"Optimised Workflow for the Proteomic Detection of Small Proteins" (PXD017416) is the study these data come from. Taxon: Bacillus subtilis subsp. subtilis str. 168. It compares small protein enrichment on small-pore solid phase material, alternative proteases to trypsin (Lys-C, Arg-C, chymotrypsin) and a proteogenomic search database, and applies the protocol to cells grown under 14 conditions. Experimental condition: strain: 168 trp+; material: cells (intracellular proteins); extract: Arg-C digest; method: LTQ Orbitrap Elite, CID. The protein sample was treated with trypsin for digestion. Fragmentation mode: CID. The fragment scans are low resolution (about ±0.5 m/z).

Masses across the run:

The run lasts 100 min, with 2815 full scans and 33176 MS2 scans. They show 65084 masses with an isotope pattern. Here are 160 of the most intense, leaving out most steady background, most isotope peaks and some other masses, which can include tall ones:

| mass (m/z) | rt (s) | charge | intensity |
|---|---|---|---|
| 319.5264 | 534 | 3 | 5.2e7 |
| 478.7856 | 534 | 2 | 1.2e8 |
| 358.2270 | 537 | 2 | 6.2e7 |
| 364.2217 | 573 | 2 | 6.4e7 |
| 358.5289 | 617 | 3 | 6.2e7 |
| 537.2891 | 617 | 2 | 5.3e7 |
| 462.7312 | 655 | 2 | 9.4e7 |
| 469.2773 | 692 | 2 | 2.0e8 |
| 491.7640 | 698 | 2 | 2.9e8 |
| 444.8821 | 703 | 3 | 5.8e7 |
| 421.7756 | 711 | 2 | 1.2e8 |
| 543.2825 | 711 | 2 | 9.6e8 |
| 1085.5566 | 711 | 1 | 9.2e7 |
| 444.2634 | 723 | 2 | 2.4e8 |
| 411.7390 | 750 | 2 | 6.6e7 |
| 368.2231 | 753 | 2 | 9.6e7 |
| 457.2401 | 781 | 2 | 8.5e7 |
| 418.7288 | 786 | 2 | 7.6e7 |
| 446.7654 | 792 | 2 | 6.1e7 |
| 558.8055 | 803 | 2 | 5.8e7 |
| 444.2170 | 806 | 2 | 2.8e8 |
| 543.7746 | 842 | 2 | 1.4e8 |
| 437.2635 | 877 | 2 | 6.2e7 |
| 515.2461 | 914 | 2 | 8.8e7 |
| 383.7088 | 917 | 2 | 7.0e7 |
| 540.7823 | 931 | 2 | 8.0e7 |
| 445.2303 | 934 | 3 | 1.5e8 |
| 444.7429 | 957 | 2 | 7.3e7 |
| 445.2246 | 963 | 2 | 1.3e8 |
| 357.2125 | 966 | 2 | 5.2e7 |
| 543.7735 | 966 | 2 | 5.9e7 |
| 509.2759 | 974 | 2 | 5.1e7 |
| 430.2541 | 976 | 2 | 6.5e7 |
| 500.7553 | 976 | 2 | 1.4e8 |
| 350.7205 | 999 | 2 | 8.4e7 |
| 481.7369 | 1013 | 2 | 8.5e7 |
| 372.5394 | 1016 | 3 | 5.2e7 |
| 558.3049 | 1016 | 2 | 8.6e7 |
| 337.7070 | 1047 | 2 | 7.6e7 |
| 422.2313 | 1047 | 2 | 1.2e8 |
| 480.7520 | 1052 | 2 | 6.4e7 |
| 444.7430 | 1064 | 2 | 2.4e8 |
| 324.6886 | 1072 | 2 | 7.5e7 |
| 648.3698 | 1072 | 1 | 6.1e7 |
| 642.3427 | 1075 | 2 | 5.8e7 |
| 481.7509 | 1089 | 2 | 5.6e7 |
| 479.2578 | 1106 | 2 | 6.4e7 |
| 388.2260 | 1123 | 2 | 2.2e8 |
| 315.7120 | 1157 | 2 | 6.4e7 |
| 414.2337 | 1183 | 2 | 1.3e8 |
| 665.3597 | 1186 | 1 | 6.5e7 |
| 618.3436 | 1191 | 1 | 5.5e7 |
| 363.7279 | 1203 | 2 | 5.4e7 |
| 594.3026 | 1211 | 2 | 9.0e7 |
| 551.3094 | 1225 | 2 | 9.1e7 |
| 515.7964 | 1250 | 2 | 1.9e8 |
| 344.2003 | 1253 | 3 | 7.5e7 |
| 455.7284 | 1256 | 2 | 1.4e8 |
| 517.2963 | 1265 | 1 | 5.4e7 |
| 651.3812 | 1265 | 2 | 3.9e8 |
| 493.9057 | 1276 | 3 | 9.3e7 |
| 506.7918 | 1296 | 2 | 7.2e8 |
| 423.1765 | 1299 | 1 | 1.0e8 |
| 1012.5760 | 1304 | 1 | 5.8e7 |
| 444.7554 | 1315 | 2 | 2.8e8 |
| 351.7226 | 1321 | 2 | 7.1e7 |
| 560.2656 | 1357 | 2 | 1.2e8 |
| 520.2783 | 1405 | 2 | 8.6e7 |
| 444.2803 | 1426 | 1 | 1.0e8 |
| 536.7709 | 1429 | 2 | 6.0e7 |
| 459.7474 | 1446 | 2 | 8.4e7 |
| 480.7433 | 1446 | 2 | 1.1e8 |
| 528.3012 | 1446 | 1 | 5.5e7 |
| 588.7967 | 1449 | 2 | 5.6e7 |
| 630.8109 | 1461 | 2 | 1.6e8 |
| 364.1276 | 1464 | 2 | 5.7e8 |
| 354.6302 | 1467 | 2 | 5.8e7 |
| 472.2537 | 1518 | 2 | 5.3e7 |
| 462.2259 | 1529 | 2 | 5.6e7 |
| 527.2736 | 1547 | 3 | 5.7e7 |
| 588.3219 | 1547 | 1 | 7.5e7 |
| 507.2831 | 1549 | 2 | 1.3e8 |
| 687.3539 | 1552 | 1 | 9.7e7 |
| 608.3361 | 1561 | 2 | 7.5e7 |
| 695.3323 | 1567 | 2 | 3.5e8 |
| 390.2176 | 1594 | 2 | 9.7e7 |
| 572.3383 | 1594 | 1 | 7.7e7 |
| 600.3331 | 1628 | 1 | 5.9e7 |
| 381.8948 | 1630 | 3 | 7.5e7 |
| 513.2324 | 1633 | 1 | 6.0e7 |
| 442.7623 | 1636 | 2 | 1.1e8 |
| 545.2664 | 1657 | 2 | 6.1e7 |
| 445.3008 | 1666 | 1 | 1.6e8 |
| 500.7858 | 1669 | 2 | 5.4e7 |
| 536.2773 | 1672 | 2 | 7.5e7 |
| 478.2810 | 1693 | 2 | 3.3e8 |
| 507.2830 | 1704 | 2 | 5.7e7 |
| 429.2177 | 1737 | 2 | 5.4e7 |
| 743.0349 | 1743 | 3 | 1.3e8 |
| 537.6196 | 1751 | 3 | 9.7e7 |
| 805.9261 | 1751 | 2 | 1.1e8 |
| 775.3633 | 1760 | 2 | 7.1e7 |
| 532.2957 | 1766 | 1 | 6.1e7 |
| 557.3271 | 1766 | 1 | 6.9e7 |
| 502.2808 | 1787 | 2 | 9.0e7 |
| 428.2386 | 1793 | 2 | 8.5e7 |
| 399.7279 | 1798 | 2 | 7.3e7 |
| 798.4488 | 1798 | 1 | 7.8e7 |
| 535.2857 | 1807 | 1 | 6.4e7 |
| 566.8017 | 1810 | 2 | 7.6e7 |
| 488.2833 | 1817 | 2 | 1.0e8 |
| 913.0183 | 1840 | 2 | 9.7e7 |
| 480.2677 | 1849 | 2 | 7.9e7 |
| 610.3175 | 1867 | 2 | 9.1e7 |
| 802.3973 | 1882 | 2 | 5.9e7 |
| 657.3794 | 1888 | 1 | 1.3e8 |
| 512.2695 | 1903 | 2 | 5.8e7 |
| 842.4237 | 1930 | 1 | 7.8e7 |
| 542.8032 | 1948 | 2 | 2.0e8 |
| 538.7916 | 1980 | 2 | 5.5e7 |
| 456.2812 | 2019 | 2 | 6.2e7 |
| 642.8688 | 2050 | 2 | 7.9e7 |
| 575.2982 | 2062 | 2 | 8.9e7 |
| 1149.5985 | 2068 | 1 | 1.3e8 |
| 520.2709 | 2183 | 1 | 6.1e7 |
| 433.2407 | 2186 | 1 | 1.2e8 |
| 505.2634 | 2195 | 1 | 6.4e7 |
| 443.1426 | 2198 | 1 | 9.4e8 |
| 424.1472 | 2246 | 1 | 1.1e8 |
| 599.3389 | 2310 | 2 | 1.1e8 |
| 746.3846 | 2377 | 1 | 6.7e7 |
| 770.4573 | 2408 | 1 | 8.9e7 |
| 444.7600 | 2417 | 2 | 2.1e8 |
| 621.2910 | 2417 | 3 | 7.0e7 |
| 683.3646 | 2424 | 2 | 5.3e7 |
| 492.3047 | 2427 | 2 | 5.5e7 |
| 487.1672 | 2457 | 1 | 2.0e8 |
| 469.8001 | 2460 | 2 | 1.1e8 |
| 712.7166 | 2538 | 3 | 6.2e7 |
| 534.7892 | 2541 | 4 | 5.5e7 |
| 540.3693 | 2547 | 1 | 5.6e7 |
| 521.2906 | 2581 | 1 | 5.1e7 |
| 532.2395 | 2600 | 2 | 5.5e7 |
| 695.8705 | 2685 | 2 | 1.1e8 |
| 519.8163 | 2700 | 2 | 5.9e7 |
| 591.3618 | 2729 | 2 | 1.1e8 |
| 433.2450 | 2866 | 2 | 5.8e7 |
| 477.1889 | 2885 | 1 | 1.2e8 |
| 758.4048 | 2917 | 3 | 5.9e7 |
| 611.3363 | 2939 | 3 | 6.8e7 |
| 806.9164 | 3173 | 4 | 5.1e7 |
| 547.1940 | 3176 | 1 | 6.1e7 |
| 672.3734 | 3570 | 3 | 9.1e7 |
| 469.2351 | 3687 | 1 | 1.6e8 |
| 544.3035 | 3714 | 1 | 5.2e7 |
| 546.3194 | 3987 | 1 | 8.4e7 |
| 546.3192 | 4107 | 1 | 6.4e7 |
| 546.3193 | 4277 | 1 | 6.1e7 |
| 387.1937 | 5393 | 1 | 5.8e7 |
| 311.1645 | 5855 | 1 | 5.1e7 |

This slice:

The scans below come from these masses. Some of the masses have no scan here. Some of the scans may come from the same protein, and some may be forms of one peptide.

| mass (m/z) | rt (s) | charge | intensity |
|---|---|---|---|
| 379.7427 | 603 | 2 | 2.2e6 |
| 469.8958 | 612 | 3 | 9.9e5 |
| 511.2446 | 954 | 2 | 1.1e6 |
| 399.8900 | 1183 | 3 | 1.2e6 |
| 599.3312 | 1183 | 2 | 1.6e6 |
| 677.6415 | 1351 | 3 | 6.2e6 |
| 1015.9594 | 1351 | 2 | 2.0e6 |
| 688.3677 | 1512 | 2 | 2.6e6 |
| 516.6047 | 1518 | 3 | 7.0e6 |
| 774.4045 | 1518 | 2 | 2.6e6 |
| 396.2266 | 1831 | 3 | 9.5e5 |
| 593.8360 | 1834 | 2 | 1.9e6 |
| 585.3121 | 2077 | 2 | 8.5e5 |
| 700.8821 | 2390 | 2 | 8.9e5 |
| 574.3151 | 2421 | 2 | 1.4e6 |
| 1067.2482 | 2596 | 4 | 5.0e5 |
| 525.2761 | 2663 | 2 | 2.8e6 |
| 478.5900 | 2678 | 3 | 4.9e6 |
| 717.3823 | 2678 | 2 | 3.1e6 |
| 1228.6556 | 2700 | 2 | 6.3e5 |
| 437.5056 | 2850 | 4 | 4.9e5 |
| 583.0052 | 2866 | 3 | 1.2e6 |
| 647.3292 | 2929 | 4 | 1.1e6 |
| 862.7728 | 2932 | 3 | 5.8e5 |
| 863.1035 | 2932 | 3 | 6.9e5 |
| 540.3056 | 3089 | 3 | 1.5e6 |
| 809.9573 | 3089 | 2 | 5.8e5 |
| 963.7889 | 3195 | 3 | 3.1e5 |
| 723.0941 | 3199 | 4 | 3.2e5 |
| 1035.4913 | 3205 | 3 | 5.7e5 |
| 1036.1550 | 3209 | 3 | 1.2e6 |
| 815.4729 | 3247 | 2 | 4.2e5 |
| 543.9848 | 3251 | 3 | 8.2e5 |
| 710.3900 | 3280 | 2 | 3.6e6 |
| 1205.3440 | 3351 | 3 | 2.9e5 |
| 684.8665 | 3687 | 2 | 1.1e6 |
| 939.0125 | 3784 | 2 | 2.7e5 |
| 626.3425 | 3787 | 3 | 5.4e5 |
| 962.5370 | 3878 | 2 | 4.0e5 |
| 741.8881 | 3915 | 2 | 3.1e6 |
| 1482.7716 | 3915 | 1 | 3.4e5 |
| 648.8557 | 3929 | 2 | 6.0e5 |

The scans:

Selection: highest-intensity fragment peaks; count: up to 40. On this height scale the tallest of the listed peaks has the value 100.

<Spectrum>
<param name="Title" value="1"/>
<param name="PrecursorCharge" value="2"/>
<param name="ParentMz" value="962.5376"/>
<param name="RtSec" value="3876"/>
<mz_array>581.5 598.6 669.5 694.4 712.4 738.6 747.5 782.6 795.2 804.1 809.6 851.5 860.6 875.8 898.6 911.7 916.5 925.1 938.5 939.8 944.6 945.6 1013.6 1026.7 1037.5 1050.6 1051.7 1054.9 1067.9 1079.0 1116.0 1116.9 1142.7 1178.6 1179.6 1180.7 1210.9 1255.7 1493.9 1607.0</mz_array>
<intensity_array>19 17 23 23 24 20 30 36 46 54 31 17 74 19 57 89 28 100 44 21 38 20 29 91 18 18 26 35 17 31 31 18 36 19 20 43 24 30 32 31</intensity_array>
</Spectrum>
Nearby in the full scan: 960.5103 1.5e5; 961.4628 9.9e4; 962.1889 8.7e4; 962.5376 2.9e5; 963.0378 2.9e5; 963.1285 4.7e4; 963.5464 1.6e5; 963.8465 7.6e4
Ions assigned:
mz,ion
898.6,y8
1013.6,y9
1142.7,y10
1255.7,y11
669.5,b6
782.6,b7
911.7,b8
1026.7,b9
1493.9,b13
747.5,b13++
1607.0,b14
804.1,b14++
860.6,b15++
925.1,b16++
Proposed sequence: VTIKNLLEDPEQLLLEG
Match confidence: high

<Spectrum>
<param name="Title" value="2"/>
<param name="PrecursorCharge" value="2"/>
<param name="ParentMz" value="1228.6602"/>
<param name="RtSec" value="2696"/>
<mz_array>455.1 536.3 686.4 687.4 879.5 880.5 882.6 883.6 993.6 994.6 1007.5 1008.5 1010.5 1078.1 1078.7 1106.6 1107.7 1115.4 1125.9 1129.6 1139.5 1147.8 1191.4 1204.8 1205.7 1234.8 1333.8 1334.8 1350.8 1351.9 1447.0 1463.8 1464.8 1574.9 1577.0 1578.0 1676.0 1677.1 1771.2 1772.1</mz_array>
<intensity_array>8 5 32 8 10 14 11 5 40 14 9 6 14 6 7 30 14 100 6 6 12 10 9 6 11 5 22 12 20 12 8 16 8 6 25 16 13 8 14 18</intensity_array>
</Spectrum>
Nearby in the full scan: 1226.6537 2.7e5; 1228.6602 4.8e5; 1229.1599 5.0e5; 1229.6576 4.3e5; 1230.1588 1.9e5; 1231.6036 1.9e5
Ions assigned:
mz,ion
686.4,y7
882.6,y9
1010.5,y10
1350.8,y13
1463.8,y14
1577.0,y15
1676.0,y16
1115.4,y22++
880.5,b10
993.6,b11
1106.6,b12
1234.8,b13
1574.9,b16
1771.2,b18
1204.8,y12-H2O
1205.7,y12-NH3
1333.8,y13-NH3
1078.7,a12
1191.4,b24++ or y24-H2O++
687.4,y7 13C
883.6,y9 13C
994.6,b11 13C
1334.8,y13-NH3 13C
1351.9,y13 13C
1464.8,y14 13C
1578.0,y15 13C
1677.1,y16 13C
1772.1,b18 13C
Proposed sequence: GGIPGQGDVVLLQPDQPVPNGTKIG
Match confidence: fairly high

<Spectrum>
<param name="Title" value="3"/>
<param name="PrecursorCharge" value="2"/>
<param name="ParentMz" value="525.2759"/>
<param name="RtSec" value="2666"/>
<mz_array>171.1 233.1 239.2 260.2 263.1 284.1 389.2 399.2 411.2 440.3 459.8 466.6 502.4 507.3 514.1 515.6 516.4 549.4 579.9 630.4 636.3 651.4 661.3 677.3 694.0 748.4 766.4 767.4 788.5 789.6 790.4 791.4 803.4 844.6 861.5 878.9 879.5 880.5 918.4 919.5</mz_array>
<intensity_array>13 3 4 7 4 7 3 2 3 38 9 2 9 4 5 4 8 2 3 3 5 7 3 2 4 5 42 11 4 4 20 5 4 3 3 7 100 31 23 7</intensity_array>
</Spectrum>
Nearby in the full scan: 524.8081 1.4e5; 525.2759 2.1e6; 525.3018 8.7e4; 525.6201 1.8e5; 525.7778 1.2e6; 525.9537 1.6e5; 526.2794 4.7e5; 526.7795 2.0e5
Ions assigned:
mz,ion
260.2,y2
389.2,y3
651.4,y5
766.4,y6
879.5,y7
440.3,y7++
171.1,b2
284.1,b3
399.2,b4
514.1,b5
661.3,b6
790.4,b7
918.4,b8
459.8,b8++
748.4,y6-H2O
861.5,y7-H2O
516.4,precursor-H2O++
767.4,y6 13C
791.4,b7 13C
880.5,y7 13C
919.5,b8 13C
Proposed sequence: AVIDDFEKL
Match confidence: high

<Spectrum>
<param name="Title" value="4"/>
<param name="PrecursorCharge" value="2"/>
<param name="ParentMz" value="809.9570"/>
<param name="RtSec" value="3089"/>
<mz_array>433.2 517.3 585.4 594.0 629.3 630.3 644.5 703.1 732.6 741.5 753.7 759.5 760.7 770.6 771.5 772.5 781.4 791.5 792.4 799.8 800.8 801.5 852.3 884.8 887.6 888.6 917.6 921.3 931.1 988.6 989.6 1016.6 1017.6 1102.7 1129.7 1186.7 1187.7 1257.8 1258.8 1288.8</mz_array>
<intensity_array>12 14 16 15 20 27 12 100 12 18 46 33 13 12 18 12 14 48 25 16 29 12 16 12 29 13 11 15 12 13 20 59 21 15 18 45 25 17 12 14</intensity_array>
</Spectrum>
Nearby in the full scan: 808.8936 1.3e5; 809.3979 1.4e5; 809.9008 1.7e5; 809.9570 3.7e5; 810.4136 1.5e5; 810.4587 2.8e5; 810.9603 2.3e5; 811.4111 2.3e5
Ions assigned:
mz,ion
517.3,y5
759.5,y7
887.6,y8
1016.6,y9
1129.7,y10
1186.7,y11
594.0,y11++
1257.8,y12
629.3,y12++
703.1,y13++
753.7,y14++
433.2,b4
732.6,b7
989.6,b9
1102.7,b10
1288.8,b12
741.5,y7-H2O
585.4,b6-H2O
888.6,y8 13C
1017.6,y9 13C
1187.7,y11 13C
1258.8,y12 13C
Proposed sequence: LTFAGIEKEIGELAK
Match confidence: high

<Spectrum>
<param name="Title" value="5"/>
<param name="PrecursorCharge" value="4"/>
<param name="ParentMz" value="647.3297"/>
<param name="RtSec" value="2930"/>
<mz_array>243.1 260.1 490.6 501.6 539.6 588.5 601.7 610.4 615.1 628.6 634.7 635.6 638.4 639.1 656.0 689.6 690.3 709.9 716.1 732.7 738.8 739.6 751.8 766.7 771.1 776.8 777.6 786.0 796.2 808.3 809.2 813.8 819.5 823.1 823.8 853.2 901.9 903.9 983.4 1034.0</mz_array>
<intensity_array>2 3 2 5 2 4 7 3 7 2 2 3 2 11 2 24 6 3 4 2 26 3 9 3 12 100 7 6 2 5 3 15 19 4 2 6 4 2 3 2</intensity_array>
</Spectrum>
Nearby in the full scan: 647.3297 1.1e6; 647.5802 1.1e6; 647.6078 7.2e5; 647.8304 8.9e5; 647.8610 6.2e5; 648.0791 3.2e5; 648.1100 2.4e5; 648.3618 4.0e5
Ions assigned:
mz,ion
588.5,y10++
751.8,y13++
689.6,y17+++
738.8,y18+++
776.8,y19+++
260.1,b2
819.5,b13++
Proposed sequence: MQNFTYWNPTKLIFGRGEVER
Match confidence: fairly high

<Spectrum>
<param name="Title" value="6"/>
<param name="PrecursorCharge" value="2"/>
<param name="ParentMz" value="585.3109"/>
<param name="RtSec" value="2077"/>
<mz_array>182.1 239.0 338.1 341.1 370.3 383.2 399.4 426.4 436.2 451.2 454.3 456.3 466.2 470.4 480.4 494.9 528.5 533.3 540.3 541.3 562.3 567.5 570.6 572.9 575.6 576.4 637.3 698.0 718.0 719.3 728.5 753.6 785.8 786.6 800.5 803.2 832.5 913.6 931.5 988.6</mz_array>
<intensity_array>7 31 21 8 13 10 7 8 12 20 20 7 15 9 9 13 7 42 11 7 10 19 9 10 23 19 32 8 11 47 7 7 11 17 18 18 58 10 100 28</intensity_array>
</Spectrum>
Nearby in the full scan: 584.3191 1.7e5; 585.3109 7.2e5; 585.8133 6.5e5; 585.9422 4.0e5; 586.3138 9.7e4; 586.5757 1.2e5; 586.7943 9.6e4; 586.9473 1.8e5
Ions assigned:
mz,ion
182.1,y1
239.0,y2
338.1,y3
451.2,y4
637.3,y6
800.5,y7
370.3,b4
533.3,b5
719.3,b7
832.5,b8
931.5,b9
466.2,b9++
988.6,b10
494.9,b10++
562.3,y5-H2O or a6
913.6,y8 or b9-H2O
Proposed sequence: GAKIYGEIVGY
Match confidence: high

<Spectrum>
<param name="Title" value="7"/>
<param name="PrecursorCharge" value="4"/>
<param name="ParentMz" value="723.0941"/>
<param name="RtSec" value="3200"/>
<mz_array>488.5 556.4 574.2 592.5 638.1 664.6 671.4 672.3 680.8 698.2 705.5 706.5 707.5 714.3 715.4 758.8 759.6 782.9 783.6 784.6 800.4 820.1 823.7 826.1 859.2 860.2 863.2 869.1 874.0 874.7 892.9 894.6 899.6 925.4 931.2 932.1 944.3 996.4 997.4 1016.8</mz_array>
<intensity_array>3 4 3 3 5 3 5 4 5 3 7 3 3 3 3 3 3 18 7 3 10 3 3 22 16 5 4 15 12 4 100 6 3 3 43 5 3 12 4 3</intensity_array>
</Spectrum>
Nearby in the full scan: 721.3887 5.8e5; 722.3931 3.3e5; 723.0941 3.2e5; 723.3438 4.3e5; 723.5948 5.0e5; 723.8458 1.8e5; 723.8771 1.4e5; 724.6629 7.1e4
Ions assigned:
mz,ion
556.4,y4
671.4,y5
800.4,y6
823.7,y13++
859.2,y14++
894.6,y15++
782.9,y20+++
826.1,y21+++
869.1,y22+++
892.9,y23+++
931.2,y24+++
707.5,b6
996.4,b18++
Proposed sequence: VDAEEYPAKVAAELKDFNVEDYMDK
Match confidence: high

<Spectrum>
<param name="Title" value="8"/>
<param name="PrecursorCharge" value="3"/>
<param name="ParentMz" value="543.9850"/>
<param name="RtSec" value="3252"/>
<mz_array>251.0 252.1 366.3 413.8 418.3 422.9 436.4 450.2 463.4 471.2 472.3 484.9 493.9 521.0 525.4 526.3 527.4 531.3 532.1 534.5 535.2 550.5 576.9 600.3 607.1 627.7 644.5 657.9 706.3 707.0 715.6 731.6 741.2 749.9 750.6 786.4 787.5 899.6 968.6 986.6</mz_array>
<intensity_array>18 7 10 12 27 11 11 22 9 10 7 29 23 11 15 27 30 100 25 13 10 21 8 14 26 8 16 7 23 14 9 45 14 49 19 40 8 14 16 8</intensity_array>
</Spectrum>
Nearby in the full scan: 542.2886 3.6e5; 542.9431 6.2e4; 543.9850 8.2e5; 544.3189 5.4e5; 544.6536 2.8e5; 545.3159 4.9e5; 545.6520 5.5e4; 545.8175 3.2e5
Ions assigned:
mz,ion
418.3,y4
531.3,y5
644.5,y6
731.6,y7
366.3,y7++
422.9,y8++
715.6,y13++
786.4,b7
899.6,b8
450.2,b8++
986.6,b9
493.9,b9++
550.5,b10++
607.1,b11++
749.9,b14++
413.8,y8-H2O++
463.4,y9-H2O++
521.0,y10-H2O++
968.6,b9-H2O
484.9,b9-H2O++
741.2,b14-H2O++
787.5,b7 13C
Proposed sequence: SLNKEDVLSILKASL
Match confidence: high

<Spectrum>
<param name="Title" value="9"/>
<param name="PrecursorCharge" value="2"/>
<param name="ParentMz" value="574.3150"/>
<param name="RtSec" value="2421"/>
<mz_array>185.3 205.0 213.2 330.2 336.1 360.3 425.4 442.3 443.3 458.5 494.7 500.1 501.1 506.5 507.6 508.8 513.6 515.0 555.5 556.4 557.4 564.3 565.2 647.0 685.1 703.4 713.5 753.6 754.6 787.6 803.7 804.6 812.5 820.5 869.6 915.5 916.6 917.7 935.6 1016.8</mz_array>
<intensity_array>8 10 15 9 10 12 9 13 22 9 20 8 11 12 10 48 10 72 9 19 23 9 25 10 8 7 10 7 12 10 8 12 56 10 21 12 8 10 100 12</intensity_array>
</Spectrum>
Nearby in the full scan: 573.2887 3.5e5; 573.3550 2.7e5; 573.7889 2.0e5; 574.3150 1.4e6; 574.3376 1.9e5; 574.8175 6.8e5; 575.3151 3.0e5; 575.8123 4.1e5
Ions assigned:
mz,ion
336.1,y3
506.5,y5
820.5,y8
935.6,y9
213.2,b2
713.5,b7
812.5,b8
869.6,b9
803.7,y8-NH3
500.1,b10-H2O++
185.3,a2
508.8,b10++ or y10-H2O++
Proposed sequence: IVDGKEAVGFL
Match confidence: fairly high

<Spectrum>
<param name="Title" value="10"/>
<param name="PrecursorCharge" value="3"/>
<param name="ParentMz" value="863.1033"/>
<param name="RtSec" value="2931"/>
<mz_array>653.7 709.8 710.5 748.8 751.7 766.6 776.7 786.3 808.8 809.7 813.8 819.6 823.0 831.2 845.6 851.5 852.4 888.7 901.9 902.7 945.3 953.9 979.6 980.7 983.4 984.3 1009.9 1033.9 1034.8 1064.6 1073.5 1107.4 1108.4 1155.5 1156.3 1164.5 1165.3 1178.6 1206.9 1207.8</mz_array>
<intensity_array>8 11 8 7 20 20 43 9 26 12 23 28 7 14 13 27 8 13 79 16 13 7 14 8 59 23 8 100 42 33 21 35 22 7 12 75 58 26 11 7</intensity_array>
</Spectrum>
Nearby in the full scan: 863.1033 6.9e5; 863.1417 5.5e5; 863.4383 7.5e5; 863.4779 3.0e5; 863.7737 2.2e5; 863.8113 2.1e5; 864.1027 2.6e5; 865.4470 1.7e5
Ions assigned:
mz,ion
751.7,y13++
901.9,y15++
983.4,y16++
1033.9,y17++
1107.4,y18++
1164.5,y19++
776.7,y19+++
819.6,y20+++ or b13++
Proposed sequence: MQNFTYWN[Deamidated]PTKLIFGRGEVER
Match confidence: medium
Other candidates: MQNFTYWNPTKLIFGRGEVER isolated at M+1 (very low)
A deamidated peptide is hard to tell from a heavier isotope of the unmodified one.

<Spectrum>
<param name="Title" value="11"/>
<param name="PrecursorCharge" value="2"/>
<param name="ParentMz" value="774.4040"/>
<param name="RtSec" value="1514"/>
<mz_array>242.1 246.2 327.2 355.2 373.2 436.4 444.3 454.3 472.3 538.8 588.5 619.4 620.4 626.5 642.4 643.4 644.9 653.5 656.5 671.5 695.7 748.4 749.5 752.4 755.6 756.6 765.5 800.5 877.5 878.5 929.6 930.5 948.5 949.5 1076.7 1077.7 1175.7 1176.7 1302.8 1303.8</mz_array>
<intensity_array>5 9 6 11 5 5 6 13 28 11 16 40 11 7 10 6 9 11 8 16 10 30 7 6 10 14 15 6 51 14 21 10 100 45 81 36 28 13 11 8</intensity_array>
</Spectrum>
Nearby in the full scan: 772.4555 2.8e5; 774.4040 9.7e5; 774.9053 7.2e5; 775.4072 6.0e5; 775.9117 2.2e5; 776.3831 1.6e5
Ions assigned:
mz,ion
246.2,y2
619.4,y5
748.4,y6
877.5,y7
948.5,y8
1076.7,y9
1175.7,y10
588.5,y10++
644.9,y11++
695.7,y12++
373.2,b4
671.5,b7
800.5,b8
929.6,b9
1302.8,b12
242.1,b3-H2O
355.2,b4-H2O
653.5,b7-H2O
444.3,a5
454.3,b5-H2O or y4-H2O
472.3,y4 or b5
538.8,y9++ or b10++
765.5,precursor-H2O++
620.4,y5 13C
749.5,y6 13C
878.5,y7 13C
949.5,y8 13C
1077.7,y9 13C
1176.7,y10 13C
1303.8,b12 13C
Proposed sequence: TGTIVKAEEFPEAR
Match confidence: high

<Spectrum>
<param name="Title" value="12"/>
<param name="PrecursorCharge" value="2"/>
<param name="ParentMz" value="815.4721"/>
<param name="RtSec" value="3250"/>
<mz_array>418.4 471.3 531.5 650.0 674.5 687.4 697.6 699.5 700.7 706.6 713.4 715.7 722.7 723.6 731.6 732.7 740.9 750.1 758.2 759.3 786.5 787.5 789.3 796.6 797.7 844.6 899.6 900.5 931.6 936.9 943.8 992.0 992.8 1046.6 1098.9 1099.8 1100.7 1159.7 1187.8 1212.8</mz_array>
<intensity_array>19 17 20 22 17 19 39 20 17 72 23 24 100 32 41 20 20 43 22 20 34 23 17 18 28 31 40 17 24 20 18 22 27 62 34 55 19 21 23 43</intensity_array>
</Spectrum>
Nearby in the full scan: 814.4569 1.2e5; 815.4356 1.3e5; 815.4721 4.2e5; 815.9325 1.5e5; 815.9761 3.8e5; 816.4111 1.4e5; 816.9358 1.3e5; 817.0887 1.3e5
The same neutral mass as scan 8, at another charge and at about the same time. Recurring here: scan 8's b7, b8, b14++, y4, y5, y7 and y13++.
Ions assigned:
mz,ion
418.4,y4
531.5,y5
731.6,y7
844.6,y8
943.8,y9
1187.8,y11
715.7,y13++
687.4,b6
786.5,b7
899.6,b8
1099.8,b10
1212.8,b11
750.1,b14++
706.6,b13++ or y13-H2O++
732.7,y7 13C
900.5,b8 13C
1100.7,b10 13C
Proposed sequence: SLNKEDVLSILKASL
Match confidence: high

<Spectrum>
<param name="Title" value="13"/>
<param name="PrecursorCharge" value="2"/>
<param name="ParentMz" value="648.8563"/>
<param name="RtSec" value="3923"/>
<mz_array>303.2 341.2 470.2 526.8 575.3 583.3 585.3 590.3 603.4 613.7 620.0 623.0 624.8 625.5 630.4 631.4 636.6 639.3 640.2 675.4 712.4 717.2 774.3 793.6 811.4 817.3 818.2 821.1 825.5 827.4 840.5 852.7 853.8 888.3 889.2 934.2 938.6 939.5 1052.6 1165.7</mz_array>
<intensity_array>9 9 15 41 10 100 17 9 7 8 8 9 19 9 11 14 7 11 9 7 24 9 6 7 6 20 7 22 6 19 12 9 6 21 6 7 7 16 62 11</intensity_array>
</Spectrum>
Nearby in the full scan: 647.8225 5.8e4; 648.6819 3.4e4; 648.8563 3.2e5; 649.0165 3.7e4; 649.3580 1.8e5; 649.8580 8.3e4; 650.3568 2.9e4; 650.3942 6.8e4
Ions assigned:
mz,ion
712.4,y6
827.4,y7
341.2,b3
470.2,b4
585.3,b5
811.4,b7
1052.6,b9
938.6,y8-H2O
939.5,b8 or y8-NH3
1165.7,b10 or y10-NH3
Proposed sequence: NLLEDPEQLLL
Match confidence: high

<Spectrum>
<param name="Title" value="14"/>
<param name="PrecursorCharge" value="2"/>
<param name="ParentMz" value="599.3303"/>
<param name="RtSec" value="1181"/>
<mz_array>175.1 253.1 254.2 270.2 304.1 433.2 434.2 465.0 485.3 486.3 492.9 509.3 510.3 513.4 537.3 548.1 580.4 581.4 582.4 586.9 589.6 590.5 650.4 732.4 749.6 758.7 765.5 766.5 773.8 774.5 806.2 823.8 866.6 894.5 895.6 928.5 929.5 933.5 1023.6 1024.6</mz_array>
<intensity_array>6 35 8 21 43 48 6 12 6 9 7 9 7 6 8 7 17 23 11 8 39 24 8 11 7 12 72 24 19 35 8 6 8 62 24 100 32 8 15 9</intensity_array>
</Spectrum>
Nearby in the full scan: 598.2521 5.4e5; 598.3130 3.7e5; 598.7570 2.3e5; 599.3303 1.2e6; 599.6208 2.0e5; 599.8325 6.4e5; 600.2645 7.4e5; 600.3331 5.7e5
Ions assigned:
mz,ion
175.1,y1
304.1,y2
433.2,y3
732.4,y6
928.5,y8
465.0,y8++
270.2,b2
537.3,b5
650.4,b6
765.5,b7
894.5,b8
1023.6,b9
253.1,b2-NH3
866.6,a8
434.2,y3 13C
766.5,b7 13C
895.6,b8 13C
929.5,y8 13C
1024.6,b9 13C
Proposed sequence: LRPVAIDEER
Match confidence: high

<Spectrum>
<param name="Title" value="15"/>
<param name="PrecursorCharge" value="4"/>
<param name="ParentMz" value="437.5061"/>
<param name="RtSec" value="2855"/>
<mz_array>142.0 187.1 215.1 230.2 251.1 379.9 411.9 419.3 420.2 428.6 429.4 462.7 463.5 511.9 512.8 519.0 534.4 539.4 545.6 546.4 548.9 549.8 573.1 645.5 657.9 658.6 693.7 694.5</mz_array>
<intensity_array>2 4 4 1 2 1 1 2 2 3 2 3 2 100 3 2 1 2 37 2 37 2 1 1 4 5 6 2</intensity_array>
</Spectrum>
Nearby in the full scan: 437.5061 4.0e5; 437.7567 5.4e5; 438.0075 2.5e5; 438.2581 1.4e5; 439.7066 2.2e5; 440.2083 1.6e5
Ions assigned:
mz,ion
420.2,y11+++
657.9,y12++
693.7,y13++
462.7,y13+++
511.9,y14+++
545.6,y15+++
215.1,b2
187.1,a2
Proposed sequence: LTFAGIEKEIGELAKK
Match confidence: high

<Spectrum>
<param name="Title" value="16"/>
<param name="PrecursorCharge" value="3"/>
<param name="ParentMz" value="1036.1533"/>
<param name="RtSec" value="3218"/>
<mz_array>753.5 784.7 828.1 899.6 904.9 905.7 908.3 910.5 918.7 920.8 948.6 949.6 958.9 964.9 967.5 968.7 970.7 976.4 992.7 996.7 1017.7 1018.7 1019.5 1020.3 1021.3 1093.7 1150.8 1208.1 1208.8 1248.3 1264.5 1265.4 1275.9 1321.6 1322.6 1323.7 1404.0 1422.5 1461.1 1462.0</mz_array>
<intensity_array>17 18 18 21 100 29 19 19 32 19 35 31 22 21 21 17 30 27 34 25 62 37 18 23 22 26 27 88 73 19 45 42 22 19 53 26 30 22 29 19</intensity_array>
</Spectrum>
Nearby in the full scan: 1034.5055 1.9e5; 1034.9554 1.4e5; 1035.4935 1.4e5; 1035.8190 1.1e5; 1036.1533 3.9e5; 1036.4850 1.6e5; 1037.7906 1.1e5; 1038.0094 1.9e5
Ions assigned:
mz,ion
970.7,y9
908.3,y17++
964.9,y18++
1093.7,y20++
1208.1,y22++
1264.5,y23++
1322.6,y24++
1404.0,y25++
1461.1,y26++
967.5,b17++
899.6,y8 or y17-H2O++
Proposed sequence: LADYDINDEQLDTIADKAMAN[Deamidated]GTFGQFK isolated at M+1
Match confidence: fairly high

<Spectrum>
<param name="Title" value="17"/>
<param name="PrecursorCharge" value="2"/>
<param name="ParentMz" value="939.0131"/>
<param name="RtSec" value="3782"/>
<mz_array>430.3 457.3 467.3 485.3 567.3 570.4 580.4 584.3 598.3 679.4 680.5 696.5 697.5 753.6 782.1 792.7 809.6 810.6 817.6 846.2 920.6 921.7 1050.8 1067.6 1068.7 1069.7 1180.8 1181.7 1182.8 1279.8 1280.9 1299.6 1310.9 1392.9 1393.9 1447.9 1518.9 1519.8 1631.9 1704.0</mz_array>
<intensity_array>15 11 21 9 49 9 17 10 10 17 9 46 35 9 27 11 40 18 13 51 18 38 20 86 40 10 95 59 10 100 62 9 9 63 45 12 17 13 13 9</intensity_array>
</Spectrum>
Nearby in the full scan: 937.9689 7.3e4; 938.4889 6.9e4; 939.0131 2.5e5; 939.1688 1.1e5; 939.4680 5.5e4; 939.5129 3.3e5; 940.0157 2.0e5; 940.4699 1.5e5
Ions assigned:
mz,ion
430.3,y4
567.3,y5
696.5,y6
809.6,y7
1067.6,y9
1180.8,y10
1279.8,y11
1392.9,y12
753.6,y13++
782.1,y14++
817.6,y15++
846.2,y16++
485.3,b6
598.3,b7
1310.9,b13
1447.9,b14
1518.9,b15
1631.9,b16
920.6,y8-H2O
467.3,b6-H2O
580.4,b7-H2O
457.3,a6
570.4,a7
679.4,b8-H2O or y6-NH3
792.7,b9-H2O or y7-NH3
1280.9,y11 13C
1393.9,y12 13C
1519.8,b15 13C
Proposed sequence: GEGAGIIVLEELEHALAR
Match confidence: high

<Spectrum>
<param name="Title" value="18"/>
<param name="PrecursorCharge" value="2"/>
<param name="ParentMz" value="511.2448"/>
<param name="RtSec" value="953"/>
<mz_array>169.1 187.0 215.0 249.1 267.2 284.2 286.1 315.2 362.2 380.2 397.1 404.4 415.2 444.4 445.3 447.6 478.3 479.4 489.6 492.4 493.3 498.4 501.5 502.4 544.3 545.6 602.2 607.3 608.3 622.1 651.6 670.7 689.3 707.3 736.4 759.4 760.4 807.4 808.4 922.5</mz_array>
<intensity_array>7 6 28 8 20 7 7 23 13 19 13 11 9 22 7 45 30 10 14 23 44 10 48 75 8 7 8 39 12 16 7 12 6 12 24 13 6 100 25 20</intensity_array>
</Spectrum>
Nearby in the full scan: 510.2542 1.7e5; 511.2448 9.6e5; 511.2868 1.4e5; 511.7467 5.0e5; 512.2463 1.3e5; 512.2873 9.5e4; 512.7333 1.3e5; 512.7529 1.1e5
Ions assigned:
mz,ion
315.2,y3
478.3,y4
607.3,y5
736.4,y6
807.4,y7
404.4,y7++
922.5,y8
215.0,b2
286.1,b3
415.2,b4
544.3,b5
707.3,b6
397.1,b4-H2O
689.3,b6-H2O
187.0,a2
502.4,precursor-H2O++
479.4,y4 13C
608.3,y5 13C
808.4,y7 13C
Proposed sequence: VDAEEYPAK
Match confidence: high

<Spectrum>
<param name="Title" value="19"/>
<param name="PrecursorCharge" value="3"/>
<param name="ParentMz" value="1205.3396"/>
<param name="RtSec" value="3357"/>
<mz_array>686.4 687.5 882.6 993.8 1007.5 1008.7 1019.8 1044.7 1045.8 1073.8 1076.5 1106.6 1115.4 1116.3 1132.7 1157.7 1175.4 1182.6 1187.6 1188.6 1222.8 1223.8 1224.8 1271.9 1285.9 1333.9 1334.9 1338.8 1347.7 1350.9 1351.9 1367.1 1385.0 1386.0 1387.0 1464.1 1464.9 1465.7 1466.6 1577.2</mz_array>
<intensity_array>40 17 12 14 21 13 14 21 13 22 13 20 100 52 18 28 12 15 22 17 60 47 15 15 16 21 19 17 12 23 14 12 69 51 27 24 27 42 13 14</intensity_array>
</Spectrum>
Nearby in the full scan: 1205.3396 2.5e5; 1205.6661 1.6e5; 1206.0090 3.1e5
Compared with scan 2, the neutral mass is about 1157.69 Da heavier. Recurring here: scan 2's y7, y9, y13, y15 and y22++.
Ions assigned:
mz,ion
686.4,y7
882.6,y9
1222.8,y12
1350.9,y13
1577.2,y15
1115.4,y22++
1285.9,y26++
1044.7,b10
1157.7,b11
1271.9,b13
1385.0,b14
1019.8,b21++
1076.5,b22++
1132.7,b23++
1367.1,b27++
993.8,y10-NH3
1464.1,y14 or b15-H2O
1464.9,b29++ or b15-NH3
687.5,y7 13C
1045.8,b10 13C
1223.8,y12 13C
1351.9,y13 13C
1386.0,b14 13C
Proposed sequence: IAGFKSEVLVLGGIPGQ[Deamidated]GDVVLLQPDQPVPNGTKIG
Match confidence: medium
Other candidates: IAGFKSEVLVLGGIPGQGDVVLLQPDQPVPNGTKIG isolated at M+1 (very low)
A deamidated peptide is hard to tell from a heavier isotope of the unmodified one.

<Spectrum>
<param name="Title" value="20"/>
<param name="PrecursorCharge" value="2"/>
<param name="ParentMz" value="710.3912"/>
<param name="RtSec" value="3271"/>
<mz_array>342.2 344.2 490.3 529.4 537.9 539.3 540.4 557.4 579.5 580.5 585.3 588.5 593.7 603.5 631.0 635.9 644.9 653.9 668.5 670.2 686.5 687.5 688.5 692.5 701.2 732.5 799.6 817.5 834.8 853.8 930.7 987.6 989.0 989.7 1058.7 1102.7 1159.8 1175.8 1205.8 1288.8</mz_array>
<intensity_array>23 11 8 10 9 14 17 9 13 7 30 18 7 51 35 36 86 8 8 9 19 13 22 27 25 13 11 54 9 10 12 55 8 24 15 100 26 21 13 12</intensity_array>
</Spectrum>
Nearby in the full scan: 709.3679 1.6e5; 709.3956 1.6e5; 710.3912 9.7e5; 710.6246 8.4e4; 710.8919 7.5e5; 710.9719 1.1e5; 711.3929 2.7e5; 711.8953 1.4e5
Against scan 4, this peptide measures about 199.13 Da lighter. Recurring here: that scan's b7, b9, b10 and b12. Shifted by that mass: that scan's y8 to 688.5 (y6 here), y9 to 817.5 (y7 here), y10 to 930.7 (y8 here), y11 to 987.6 (y9 here), y12 to 1058.7 (y10 here).
Ions assigned:
mz,ion
688.5,y6
817.5,y7
930.7,y8
987.6,y9
1058.7,y10
1205.8,y11
653.9,y12++
490.3,b5
603.5,b6
732.5,b7
989.7,b9
1102.7,b10
1159.8,b11
1288.8,b12
799.6,y7-H2O
344.2,b3-H2O
644.9,b12++ or y12-H2O++
Proposed sequence: LTFAGIEKEIGEL
Match confidence: high

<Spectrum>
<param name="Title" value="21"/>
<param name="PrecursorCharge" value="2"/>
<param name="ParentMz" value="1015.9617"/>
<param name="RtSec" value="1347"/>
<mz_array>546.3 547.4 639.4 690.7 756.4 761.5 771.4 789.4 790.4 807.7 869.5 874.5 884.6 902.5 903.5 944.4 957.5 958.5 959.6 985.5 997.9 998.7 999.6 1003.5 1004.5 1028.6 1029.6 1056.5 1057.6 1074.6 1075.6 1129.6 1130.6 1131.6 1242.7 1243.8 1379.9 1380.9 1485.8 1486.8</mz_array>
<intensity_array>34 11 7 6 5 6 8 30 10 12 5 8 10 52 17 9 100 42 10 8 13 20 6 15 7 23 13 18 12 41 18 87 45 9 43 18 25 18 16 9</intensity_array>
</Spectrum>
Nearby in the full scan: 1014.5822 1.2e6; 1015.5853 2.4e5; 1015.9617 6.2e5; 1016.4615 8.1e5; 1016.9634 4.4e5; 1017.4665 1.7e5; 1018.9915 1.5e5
Ions assigned:
mz,ion
546.3,y6
957.5,y10
1028.6,y11
1129.6,y12
1242.7,y13
1379.9,y14
690.7,y14++
807.7,y16++
902.5,b9
1003.5,b10
1074.6,b11
1485.8,b15
985.5,b10-H2O
1056.5,b11-H2O
761.5,a8
874.5,a9
771.4,y8-H2O or b8-H2O
789.4,b8 or y8
547.4,y6 13C
903.5,b9 13C
958.5,y10 13C
1004.5,b10 13C
1029.6,y11 13C
1057.6,b11-H2O 13C
1075.6,b11 13C
1130.6,y12 13C
1243.8,y13 13C
1380.9,y14 13C
1486.8,b15 13C
Proposed sequence: GSTGDAYHITAPAQDGEGGAR
Match confidence: high

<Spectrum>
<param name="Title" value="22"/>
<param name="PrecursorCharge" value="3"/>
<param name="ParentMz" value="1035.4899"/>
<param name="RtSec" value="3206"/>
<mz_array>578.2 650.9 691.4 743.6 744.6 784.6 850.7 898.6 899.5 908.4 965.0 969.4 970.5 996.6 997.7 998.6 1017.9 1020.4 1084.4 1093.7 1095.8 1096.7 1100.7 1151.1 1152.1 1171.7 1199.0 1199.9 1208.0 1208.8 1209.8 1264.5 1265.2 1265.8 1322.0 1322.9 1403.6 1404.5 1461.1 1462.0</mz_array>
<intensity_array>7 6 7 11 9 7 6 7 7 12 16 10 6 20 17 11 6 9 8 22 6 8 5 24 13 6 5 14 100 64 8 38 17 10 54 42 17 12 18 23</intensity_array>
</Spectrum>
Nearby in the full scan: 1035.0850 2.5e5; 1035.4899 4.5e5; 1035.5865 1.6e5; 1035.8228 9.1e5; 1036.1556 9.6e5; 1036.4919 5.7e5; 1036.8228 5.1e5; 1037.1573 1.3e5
Ions assigned:
mz,ion
784.6,y7
898.6,y8
969.4,y9
1100.7,y10
1171.7,y11
743.6,y14++
850.7,y16++
908.4,y17++
965.0,y18++
1208.0,y22++
1264.5,y23++
1322.0,y24++
1403.6,y25++
1461.1,y26++
578.2,b5
691.4,b6
970.5,y9 13C
Proposed sequence: LADYDINDEQLDTIADKAMANGTFGQFK
Match confidence: high

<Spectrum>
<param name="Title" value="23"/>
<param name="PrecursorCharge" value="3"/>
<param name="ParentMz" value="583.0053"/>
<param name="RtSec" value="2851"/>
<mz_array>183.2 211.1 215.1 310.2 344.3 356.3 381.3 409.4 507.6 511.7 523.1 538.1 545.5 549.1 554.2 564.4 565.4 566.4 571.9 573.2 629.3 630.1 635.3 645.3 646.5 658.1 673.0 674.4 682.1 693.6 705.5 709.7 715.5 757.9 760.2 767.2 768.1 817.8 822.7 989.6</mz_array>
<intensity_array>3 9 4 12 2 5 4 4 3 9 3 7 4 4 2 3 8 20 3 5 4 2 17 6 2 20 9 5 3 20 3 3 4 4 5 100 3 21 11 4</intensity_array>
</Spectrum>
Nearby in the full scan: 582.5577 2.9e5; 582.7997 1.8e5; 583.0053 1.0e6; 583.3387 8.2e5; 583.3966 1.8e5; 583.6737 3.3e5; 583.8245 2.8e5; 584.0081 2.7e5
The same neutral mass as scan 15, in a different charge state and at about the same time. The peaks in common include that scan's b2, y12++, y13++ and y14+++.
Ions assigned:
mz,ion
645.3,y6
629.3,y11++
658.1,y12++
693.6,y13++
767.2,y14++
511.7,y14+++
817.8,y15++
215.1,b2
989.6,b9
344.3,b3-H2O
646.5,y6 13C
Proposed sequence: LTFAGIEKEIGELAKK
Match confidence: high

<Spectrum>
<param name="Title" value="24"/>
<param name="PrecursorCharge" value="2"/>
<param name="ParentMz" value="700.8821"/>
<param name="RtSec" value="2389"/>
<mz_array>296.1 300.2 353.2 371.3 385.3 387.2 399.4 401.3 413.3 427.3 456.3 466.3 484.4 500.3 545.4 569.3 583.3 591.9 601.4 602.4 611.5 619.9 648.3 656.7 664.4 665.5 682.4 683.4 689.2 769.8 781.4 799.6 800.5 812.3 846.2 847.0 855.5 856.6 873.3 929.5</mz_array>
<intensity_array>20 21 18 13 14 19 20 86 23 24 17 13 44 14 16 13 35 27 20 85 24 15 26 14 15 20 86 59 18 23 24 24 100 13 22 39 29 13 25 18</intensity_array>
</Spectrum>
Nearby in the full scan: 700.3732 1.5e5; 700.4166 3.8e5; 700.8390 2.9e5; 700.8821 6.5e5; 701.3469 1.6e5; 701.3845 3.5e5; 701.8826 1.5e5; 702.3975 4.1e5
Ions assigned:
mz,ion
387.2,y3
545.4,y5
602.4,y6
800.5,y8
601.4,b6
799.6,b8
427.3,b4-H2O
583.3,b6-H2O
682.4,b7-H2O
781.4,b8-H2O
Proposed sequence: EISDGVVVGSALVR
Match confidence: low

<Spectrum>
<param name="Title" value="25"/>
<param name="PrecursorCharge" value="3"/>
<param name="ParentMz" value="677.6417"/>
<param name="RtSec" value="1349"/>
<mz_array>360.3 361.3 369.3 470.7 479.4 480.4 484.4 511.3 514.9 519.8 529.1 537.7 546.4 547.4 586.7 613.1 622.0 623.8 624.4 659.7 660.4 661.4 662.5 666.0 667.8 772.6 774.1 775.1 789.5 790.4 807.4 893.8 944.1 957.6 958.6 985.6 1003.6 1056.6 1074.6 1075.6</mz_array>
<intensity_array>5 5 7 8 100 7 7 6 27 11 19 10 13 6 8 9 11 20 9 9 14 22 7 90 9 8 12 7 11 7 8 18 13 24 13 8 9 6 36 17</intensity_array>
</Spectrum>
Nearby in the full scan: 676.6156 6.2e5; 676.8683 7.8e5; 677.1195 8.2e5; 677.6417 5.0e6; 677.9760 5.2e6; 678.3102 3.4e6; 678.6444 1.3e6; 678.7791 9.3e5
Same neutral mass as scan 21, in a different charge state and at about the same time. The peaks in common include that scan's b10, b11, y6, y10 and y16++.
Ions assigned:
mz,ion
360.3,y4
546.4,y6
661.4,y7
957.6,y10
479.4,y10++
514.9,y11++
807.4,y16++
944.1,y19++
1003.6,b10
1074.6,b11
537.7,b11++
586.7,b12++
985.6,b10-H2O
1056.6,b11-H2O
529.1,b11-H2O++
624.4,a7
613.1,b13-H2O++ or y13-H2O++
622.0,b13++ or y13++
789.5,y8 or b8
893.8,y18++ or b19++
547.4,y6 13C
662.5,y7 13C
958.6,y10 13C
1075.6,b11 13C
Proposed sequence: GSTGDAYHITAPAQDGEGGAR
Match confidence: high

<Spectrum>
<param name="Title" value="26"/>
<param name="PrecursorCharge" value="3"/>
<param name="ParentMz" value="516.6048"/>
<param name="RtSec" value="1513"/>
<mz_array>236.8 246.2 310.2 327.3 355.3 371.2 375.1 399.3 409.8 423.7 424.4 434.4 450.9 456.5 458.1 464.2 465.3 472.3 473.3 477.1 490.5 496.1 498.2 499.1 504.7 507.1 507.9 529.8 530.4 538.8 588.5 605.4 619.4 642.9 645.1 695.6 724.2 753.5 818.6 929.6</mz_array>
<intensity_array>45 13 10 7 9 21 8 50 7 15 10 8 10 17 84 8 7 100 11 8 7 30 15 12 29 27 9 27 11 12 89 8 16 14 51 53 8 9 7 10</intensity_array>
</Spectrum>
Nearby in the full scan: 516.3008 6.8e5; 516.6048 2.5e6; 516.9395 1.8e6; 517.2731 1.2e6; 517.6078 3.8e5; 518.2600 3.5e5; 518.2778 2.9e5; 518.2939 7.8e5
The same neutral mass as scan 11, at another charge and at about the same time. Recurring here: that scan's b9, y2, y5, y10++, y11++ and y12++.
Ions assigned:
mz,ion
246.2,y2
619.4,y5
588.5,y10++
645.1,y11++
695.6,y12++
464.2,y12+++
724.2,y13++
929.6,b9
355.3,b4-H2O
327.3,b7-H2O++
456.5,b9-H2O++
642.9,b12-H2O++
236.8,y4++ or b5++
472.3,y4 or b5
529.8,b10-H2O++ or y9-H2O++
538.8,y9++ or b10++
Proposed sequence: TGTIVKAEEFPEAR
Match confidence: high

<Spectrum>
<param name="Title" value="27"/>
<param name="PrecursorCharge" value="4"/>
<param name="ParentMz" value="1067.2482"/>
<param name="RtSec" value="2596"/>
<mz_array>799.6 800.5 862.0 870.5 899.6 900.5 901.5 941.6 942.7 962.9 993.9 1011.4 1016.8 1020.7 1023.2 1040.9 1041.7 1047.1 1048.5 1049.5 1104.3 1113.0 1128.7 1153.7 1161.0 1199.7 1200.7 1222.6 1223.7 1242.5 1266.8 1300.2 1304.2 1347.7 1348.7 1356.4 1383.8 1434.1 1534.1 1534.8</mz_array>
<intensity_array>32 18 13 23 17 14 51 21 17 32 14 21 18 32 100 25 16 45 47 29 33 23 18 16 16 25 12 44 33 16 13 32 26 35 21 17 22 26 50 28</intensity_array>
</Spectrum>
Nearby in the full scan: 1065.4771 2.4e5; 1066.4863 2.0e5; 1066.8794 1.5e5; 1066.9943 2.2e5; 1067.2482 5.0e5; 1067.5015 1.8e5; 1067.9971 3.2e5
Ions assigned:
mz,ion
1011.4,y17++
1104.3,y19++
1161.0,y20++
1242.5,y21++
1300.2,y22++
1534.1,y26++
1023.2,y26+++
1128.7,b11
1199.7,b12
1047.1,y27+++ or y18++
1200.7,b12 13C
Proposed sequence: AMQEAIKDAGIAPEEIDYIN[Deamidated]AHGTSTYYNDKYETMAIK
Match confidence: medium
Other candidates: AMQEAIKDAGIAPEEIDYINAHGTSTYYN[Deamidated]DKYETMAIK (very low)
These differ only in where the modification sits.

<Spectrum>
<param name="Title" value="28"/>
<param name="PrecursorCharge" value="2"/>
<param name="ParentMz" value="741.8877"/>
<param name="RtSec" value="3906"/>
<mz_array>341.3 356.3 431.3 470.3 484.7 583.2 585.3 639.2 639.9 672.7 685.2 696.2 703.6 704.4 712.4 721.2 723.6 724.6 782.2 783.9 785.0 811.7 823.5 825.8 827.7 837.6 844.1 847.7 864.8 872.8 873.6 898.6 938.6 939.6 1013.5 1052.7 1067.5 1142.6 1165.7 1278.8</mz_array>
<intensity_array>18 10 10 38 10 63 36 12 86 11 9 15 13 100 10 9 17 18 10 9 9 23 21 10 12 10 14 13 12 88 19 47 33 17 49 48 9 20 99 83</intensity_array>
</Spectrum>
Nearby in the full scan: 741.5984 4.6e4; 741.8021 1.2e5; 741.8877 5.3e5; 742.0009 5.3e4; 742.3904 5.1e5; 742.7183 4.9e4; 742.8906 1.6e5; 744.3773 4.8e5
Relative to scan 13, the neutral mass is about 186.06 Da heavier. The peaks in common include scan 13's b3, b4, b5 and b9. Shifted by that mass: scan 13's y6 to 898.6 (y8 here), y7 to 1013.5 (y9 here).
Ions assigned:
mz,ion
431.3,y4
898.6,y8
1013.5,y9
1142.6,y10
341.3,b3
470.3,b4
585.3,b5
1052.7,b9
1165.7,b10
1278.8,b11
Proposed sequence: NLLEDPEQLLLEG
Match confidence: high

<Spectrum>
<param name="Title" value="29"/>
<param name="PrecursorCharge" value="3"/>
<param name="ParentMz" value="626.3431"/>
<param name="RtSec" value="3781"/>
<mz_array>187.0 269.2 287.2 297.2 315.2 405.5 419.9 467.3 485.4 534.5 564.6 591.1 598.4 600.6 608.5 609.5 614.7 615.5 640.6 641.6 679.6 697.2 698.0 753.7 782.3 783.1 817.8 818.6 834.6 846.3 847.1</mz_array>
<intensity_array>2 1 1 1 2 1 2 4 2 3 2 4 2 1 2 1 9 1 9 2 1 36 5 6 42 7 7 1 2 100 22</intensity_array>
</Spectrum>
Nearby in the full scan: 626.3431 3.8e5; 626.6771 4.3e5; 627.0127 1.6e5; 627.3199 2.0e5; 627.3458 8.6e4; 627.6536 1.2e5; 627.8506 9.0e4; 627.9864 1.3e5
Same neutral mass as scan 17, at another charge and at about the same time. The peaks in common include that scan's y13++, y14++, y15++ and y16++.
Ions assigned:
mz,ion
534.5,y9++
591.1,y10++
640.6,y11++
697.2,y12++
753.7,y13++
782.3,y14++
817.8,y15++
846.3,y16++
564.6,y16+++
467.3,b6-H2O
Proposed sequence: GEGAGIIVLEELEHALAR
Match confidence: high

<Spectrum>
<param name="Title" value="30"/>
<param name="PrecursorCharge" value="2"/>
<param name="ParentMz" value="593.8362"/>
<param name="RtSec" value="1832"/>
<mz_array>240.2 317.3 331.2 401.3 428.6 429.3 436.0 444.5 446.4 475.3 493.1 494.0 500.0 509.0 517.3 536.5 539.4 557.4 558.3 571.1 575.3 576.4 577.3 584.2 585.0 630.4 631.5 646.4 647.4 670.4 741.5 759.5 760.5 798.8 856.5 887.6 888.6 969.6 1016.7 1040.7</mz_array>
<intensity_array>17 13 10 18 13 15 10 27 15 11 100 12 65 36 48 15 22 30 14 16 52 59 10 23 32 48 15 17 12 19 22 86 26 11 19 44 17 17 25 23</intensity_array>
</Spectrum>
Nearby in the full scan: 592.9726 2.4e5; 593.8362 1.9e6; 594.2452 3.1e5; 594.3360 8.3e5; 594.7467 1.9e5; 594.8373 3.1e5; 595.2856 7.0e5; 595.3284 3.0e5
Against scan 4, this peptide measures about 432.24 Da lighter. The peaks in common include that scan's y5, y7, y8 and y9. Moved by the same mass: that scan's b9 to 557.4 (b5 here), b10 to 670.4 (b6 here), b12 to 856.5 (b8 here).
Ions assigned:
mz,ion
331.2,y3
517.3,y5
630.4,y6
759.5,y7
887.6,y8
444.5,y8++
1016.7,y9
509.0,y9++
557.4,b5
670.4,b6
856.5,b8
969.6,b9
1040.7,b10
741.5,y7-H2O
539.4,b5-H2O
585.0,precursor-H2O++
558.3,b5 13C
631.5,y6 13C
760.5,y7 13C
888.6,y8 13C
Proposed sequence: GIEKEIGELAK
Match confidence: high

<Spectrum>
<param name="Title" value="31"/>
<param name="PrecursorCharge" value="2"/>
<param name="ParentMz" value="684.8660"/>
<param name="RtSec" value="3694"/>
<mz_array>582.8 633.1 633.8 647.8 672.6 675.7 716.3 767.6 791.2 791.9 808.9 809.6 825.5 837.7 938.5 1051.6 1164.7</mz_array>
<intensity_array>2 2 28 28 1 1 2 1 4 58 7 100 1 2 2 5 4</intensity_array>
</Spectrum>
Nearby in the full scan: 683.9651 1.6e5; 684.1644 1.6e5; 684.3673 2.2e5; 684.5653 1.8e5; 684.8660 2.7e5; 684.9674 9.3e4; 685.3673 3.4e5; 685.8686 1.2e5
Compared with scan 28, the neutral mass is about 114.04 Da lighter. Moved by the same mass: scan 28's b9 to 938.5 (b8 here), b10 to 1051.6 (b9 here), b11 to 1164.7 (b10 here).
Ions assigned:
mz,ion
825.5,b7
938.5,b8
1051.6,b9
1164.7,b10
Proposed sequence: LLEDPEQLLLEG
Match confidence: fairly high

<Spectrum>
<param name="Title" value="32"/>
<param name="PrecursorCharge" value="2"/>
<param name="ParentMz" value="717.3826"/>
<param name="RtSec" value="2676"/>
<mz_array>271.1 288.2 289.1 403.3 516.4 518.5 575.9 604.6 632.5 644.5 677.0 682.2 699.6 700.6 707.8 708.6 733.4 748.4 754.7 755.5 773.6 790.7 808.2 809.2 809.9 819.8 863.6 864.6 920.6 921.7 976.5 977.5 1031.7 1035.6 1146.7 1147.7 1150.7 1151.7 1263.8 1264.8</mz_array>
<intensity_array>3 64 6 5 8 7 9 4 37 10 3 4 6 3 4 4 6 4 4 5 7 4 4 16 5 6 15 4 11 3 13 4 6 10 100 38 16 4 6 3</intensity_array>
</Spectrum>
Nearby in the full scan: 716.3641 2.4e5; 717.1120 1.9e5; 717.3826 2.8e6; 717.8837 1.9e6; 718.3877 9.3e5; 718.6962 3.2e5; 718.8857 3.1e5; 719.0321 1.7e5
Against scan 3, this peptide measures about 384.21 Da heavier. Moved by the same mass: that scan's y2 to 644.5 (y5 here), y3 to 773.6 (y6 here), y5 to 1035.6 (y8 here), y6 to 1150.7 (y9 here), y7 to 1263.8 (y10 here).
Ions assigned:
mz,ion
288.2,y2
403.3,y3
516.4,y4
644.5,y5
773.6,y6
920.6,y7
1035.6,y8
518.5,y8++
1150.7,y9
575.9,y9++
1263.8,y10
632.5,y10++
1031.7,b9
1146.7,b10
755.5,y6-H2O
708.6,precursor-H2O++
921.7,y7 13C
1147.7,b10 13C
1151.7,y9 13C
1264.8,y10 13C
Proposed sequence: AVIDDFEKLDIR
Match confidence: high

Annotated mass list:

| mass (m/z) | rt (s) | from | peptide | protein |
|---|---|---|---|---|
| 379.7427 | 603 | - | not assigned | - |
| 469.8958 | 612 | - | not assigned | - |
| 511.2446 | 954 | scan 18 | VDAEEYPAK | fabF |
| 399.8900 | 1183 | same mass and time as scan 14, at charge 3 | LRPVAIDEER | odhB |
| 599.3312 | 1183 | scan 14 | LRPVAIDEER | odhB |
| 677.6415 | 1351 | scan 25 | GSTGDAYHITAPAQDGEGGAR | fabF |
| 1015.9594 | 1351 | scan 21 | GSTGDAYHITAPAQDGEGGAR | fabF |
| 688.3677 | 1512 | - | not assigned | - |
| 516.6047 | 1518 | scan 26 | TGTIVKAEEFPEAR | csaA |
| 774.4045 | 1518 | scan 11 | TGTIVKAEEFPEAR | csaA |
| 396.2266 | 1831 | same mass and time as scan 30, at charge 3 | GIEKEIGELAK | odhB |
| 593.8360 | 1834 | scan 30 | GIEKEIGELAK | odhB |
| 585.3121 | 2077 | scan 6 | GAKIYGEIVGY | fabF |
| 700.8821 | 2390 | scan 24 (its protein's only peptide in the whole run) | EISDGVVVGSALVR (uncertain) | trpA, if the peptide is right (rests on one peptide) |
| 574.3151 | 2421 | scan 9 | IVDGKEAVGFL | odhB |
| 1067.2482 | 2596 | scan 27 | AMQEAIKDAGIAPEEIDYIN[Deamidated]AHGTSTYYNDKYETMAIK (uncertain) | fabF, if the peptide is right |
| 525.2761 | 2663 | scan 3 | AVIDDFEKL | csaA |
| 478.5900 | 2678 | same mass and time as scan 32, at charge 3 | AVIDDFEKLDIR | csaA |
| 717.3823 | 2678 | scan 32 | AVIDDFEKLDIR | csaA |
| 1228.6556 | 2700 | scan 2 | GGIPGQGDVVLLQPDQPVPNGTKIG | csaA |
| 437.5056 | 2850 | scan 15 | LTFAGIEKEIGELAKK | odhB |
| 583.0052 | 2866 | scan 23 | LTFAGIEKEIGELAKK | odhB |
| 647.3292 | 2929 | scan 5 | MQNFTYWNPTKLIFGRGEVER | yugJ |
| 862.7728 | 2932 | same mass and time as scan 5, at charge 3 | MQNFTYWNPTKLIFGRGEVER | yugJ |
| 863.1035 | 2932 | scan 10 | MQNFTYWN[Deamidated]PTKLIFGRGEVER (uncertain) | yugJ |
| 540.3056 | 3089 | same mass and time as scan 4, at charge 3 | LTFAGIEKEIGELAK | odhB |
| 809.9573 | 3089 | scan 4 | LTFAGIEKEIGELAK | odhB |
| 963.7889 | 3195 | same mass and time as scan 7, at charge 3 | VDAEEYPAKVAAELKDFNVEDYMDK | fabF |
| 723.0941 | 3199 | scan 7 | VDAEEYPAKVAAELKDFNVEDYMDK | fabF |
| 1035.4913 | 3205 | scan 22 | LADYDINDEQLDTIADKAMANGTFGQFK | yugJ |
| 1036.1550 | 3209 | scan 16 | LADYDINDEQLDTIADKAMAN[Deamidated]GTFGQFK isolated at M+1 | yugJ |
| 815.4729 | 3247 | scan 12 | SLNKEDVLSILKASL | yugJ |
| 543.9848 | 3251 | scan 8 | SLNKEDVLSILKASL | yugJ |
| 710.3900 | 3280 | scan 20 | LTFAGIEKEIGEL | odhB |
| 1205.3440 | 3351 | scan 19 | IAGFKSEVLVLGGIPGQ[Deamidated]GDVVLLQPDQPVPNGTKIG (uncertain) | csaA, if the peptide is right |
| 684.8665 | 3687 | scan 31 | LLEDPEQLLLEG | odhB |
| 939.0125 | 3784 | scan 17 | GEGAGIIVLEELEHALAR | fabF |
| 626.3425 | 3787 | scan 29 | GEGAGIIVLEELEHALAR | fabF |
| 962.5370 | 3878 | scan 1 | VTIKNLLEDPEQLLLEG | odhB |
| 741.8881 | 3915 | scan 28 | NLLEDPEQLLLEG | odhB |
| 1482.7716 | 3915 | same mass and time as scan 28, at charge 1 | NLLEDPEQLLLEG | odhB |
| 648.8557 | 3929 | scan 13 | NLLEDPEQLLL | odhB |

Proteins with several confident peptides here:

- Scans 1, 4, 9, 13, 14, 15, 20, 23, 28, 30 and 31: 10 peptides of Dihydrolipoyllysine-residue succinyltransferase component of 2-oxoglutarate dehydrogenase complex (odhB, P16263). These scans cover residues 301-316, 364-373 and 390-417 of its 417 residues.
- Scans 2, 3, 11, 26 and 32: 4 peptides of Probable chaperone CsaA (csaA, P37584). These scans cover residues 2-27 and 86-110 of its 110 residues. Scan 19 may belong here too.
- Scans 5, 8, 10, 12, 16 and 22: 3 peptides of Probable NADH-dependent butanol dehydrogenase 1 (yugJ, O05239). These scans cover residues 1-21 and 345-387 of its 387 residues.
- Scans 6, 7, 17, 18, 21, 25 and 29: 5 peptides of 3-oxoacyl-[acyl-carrier-protein] synthase 2 (fabF, O34340). These scans cover residues 41-65 and 232-281 of its 413 residues. Scan 27 may belong here too.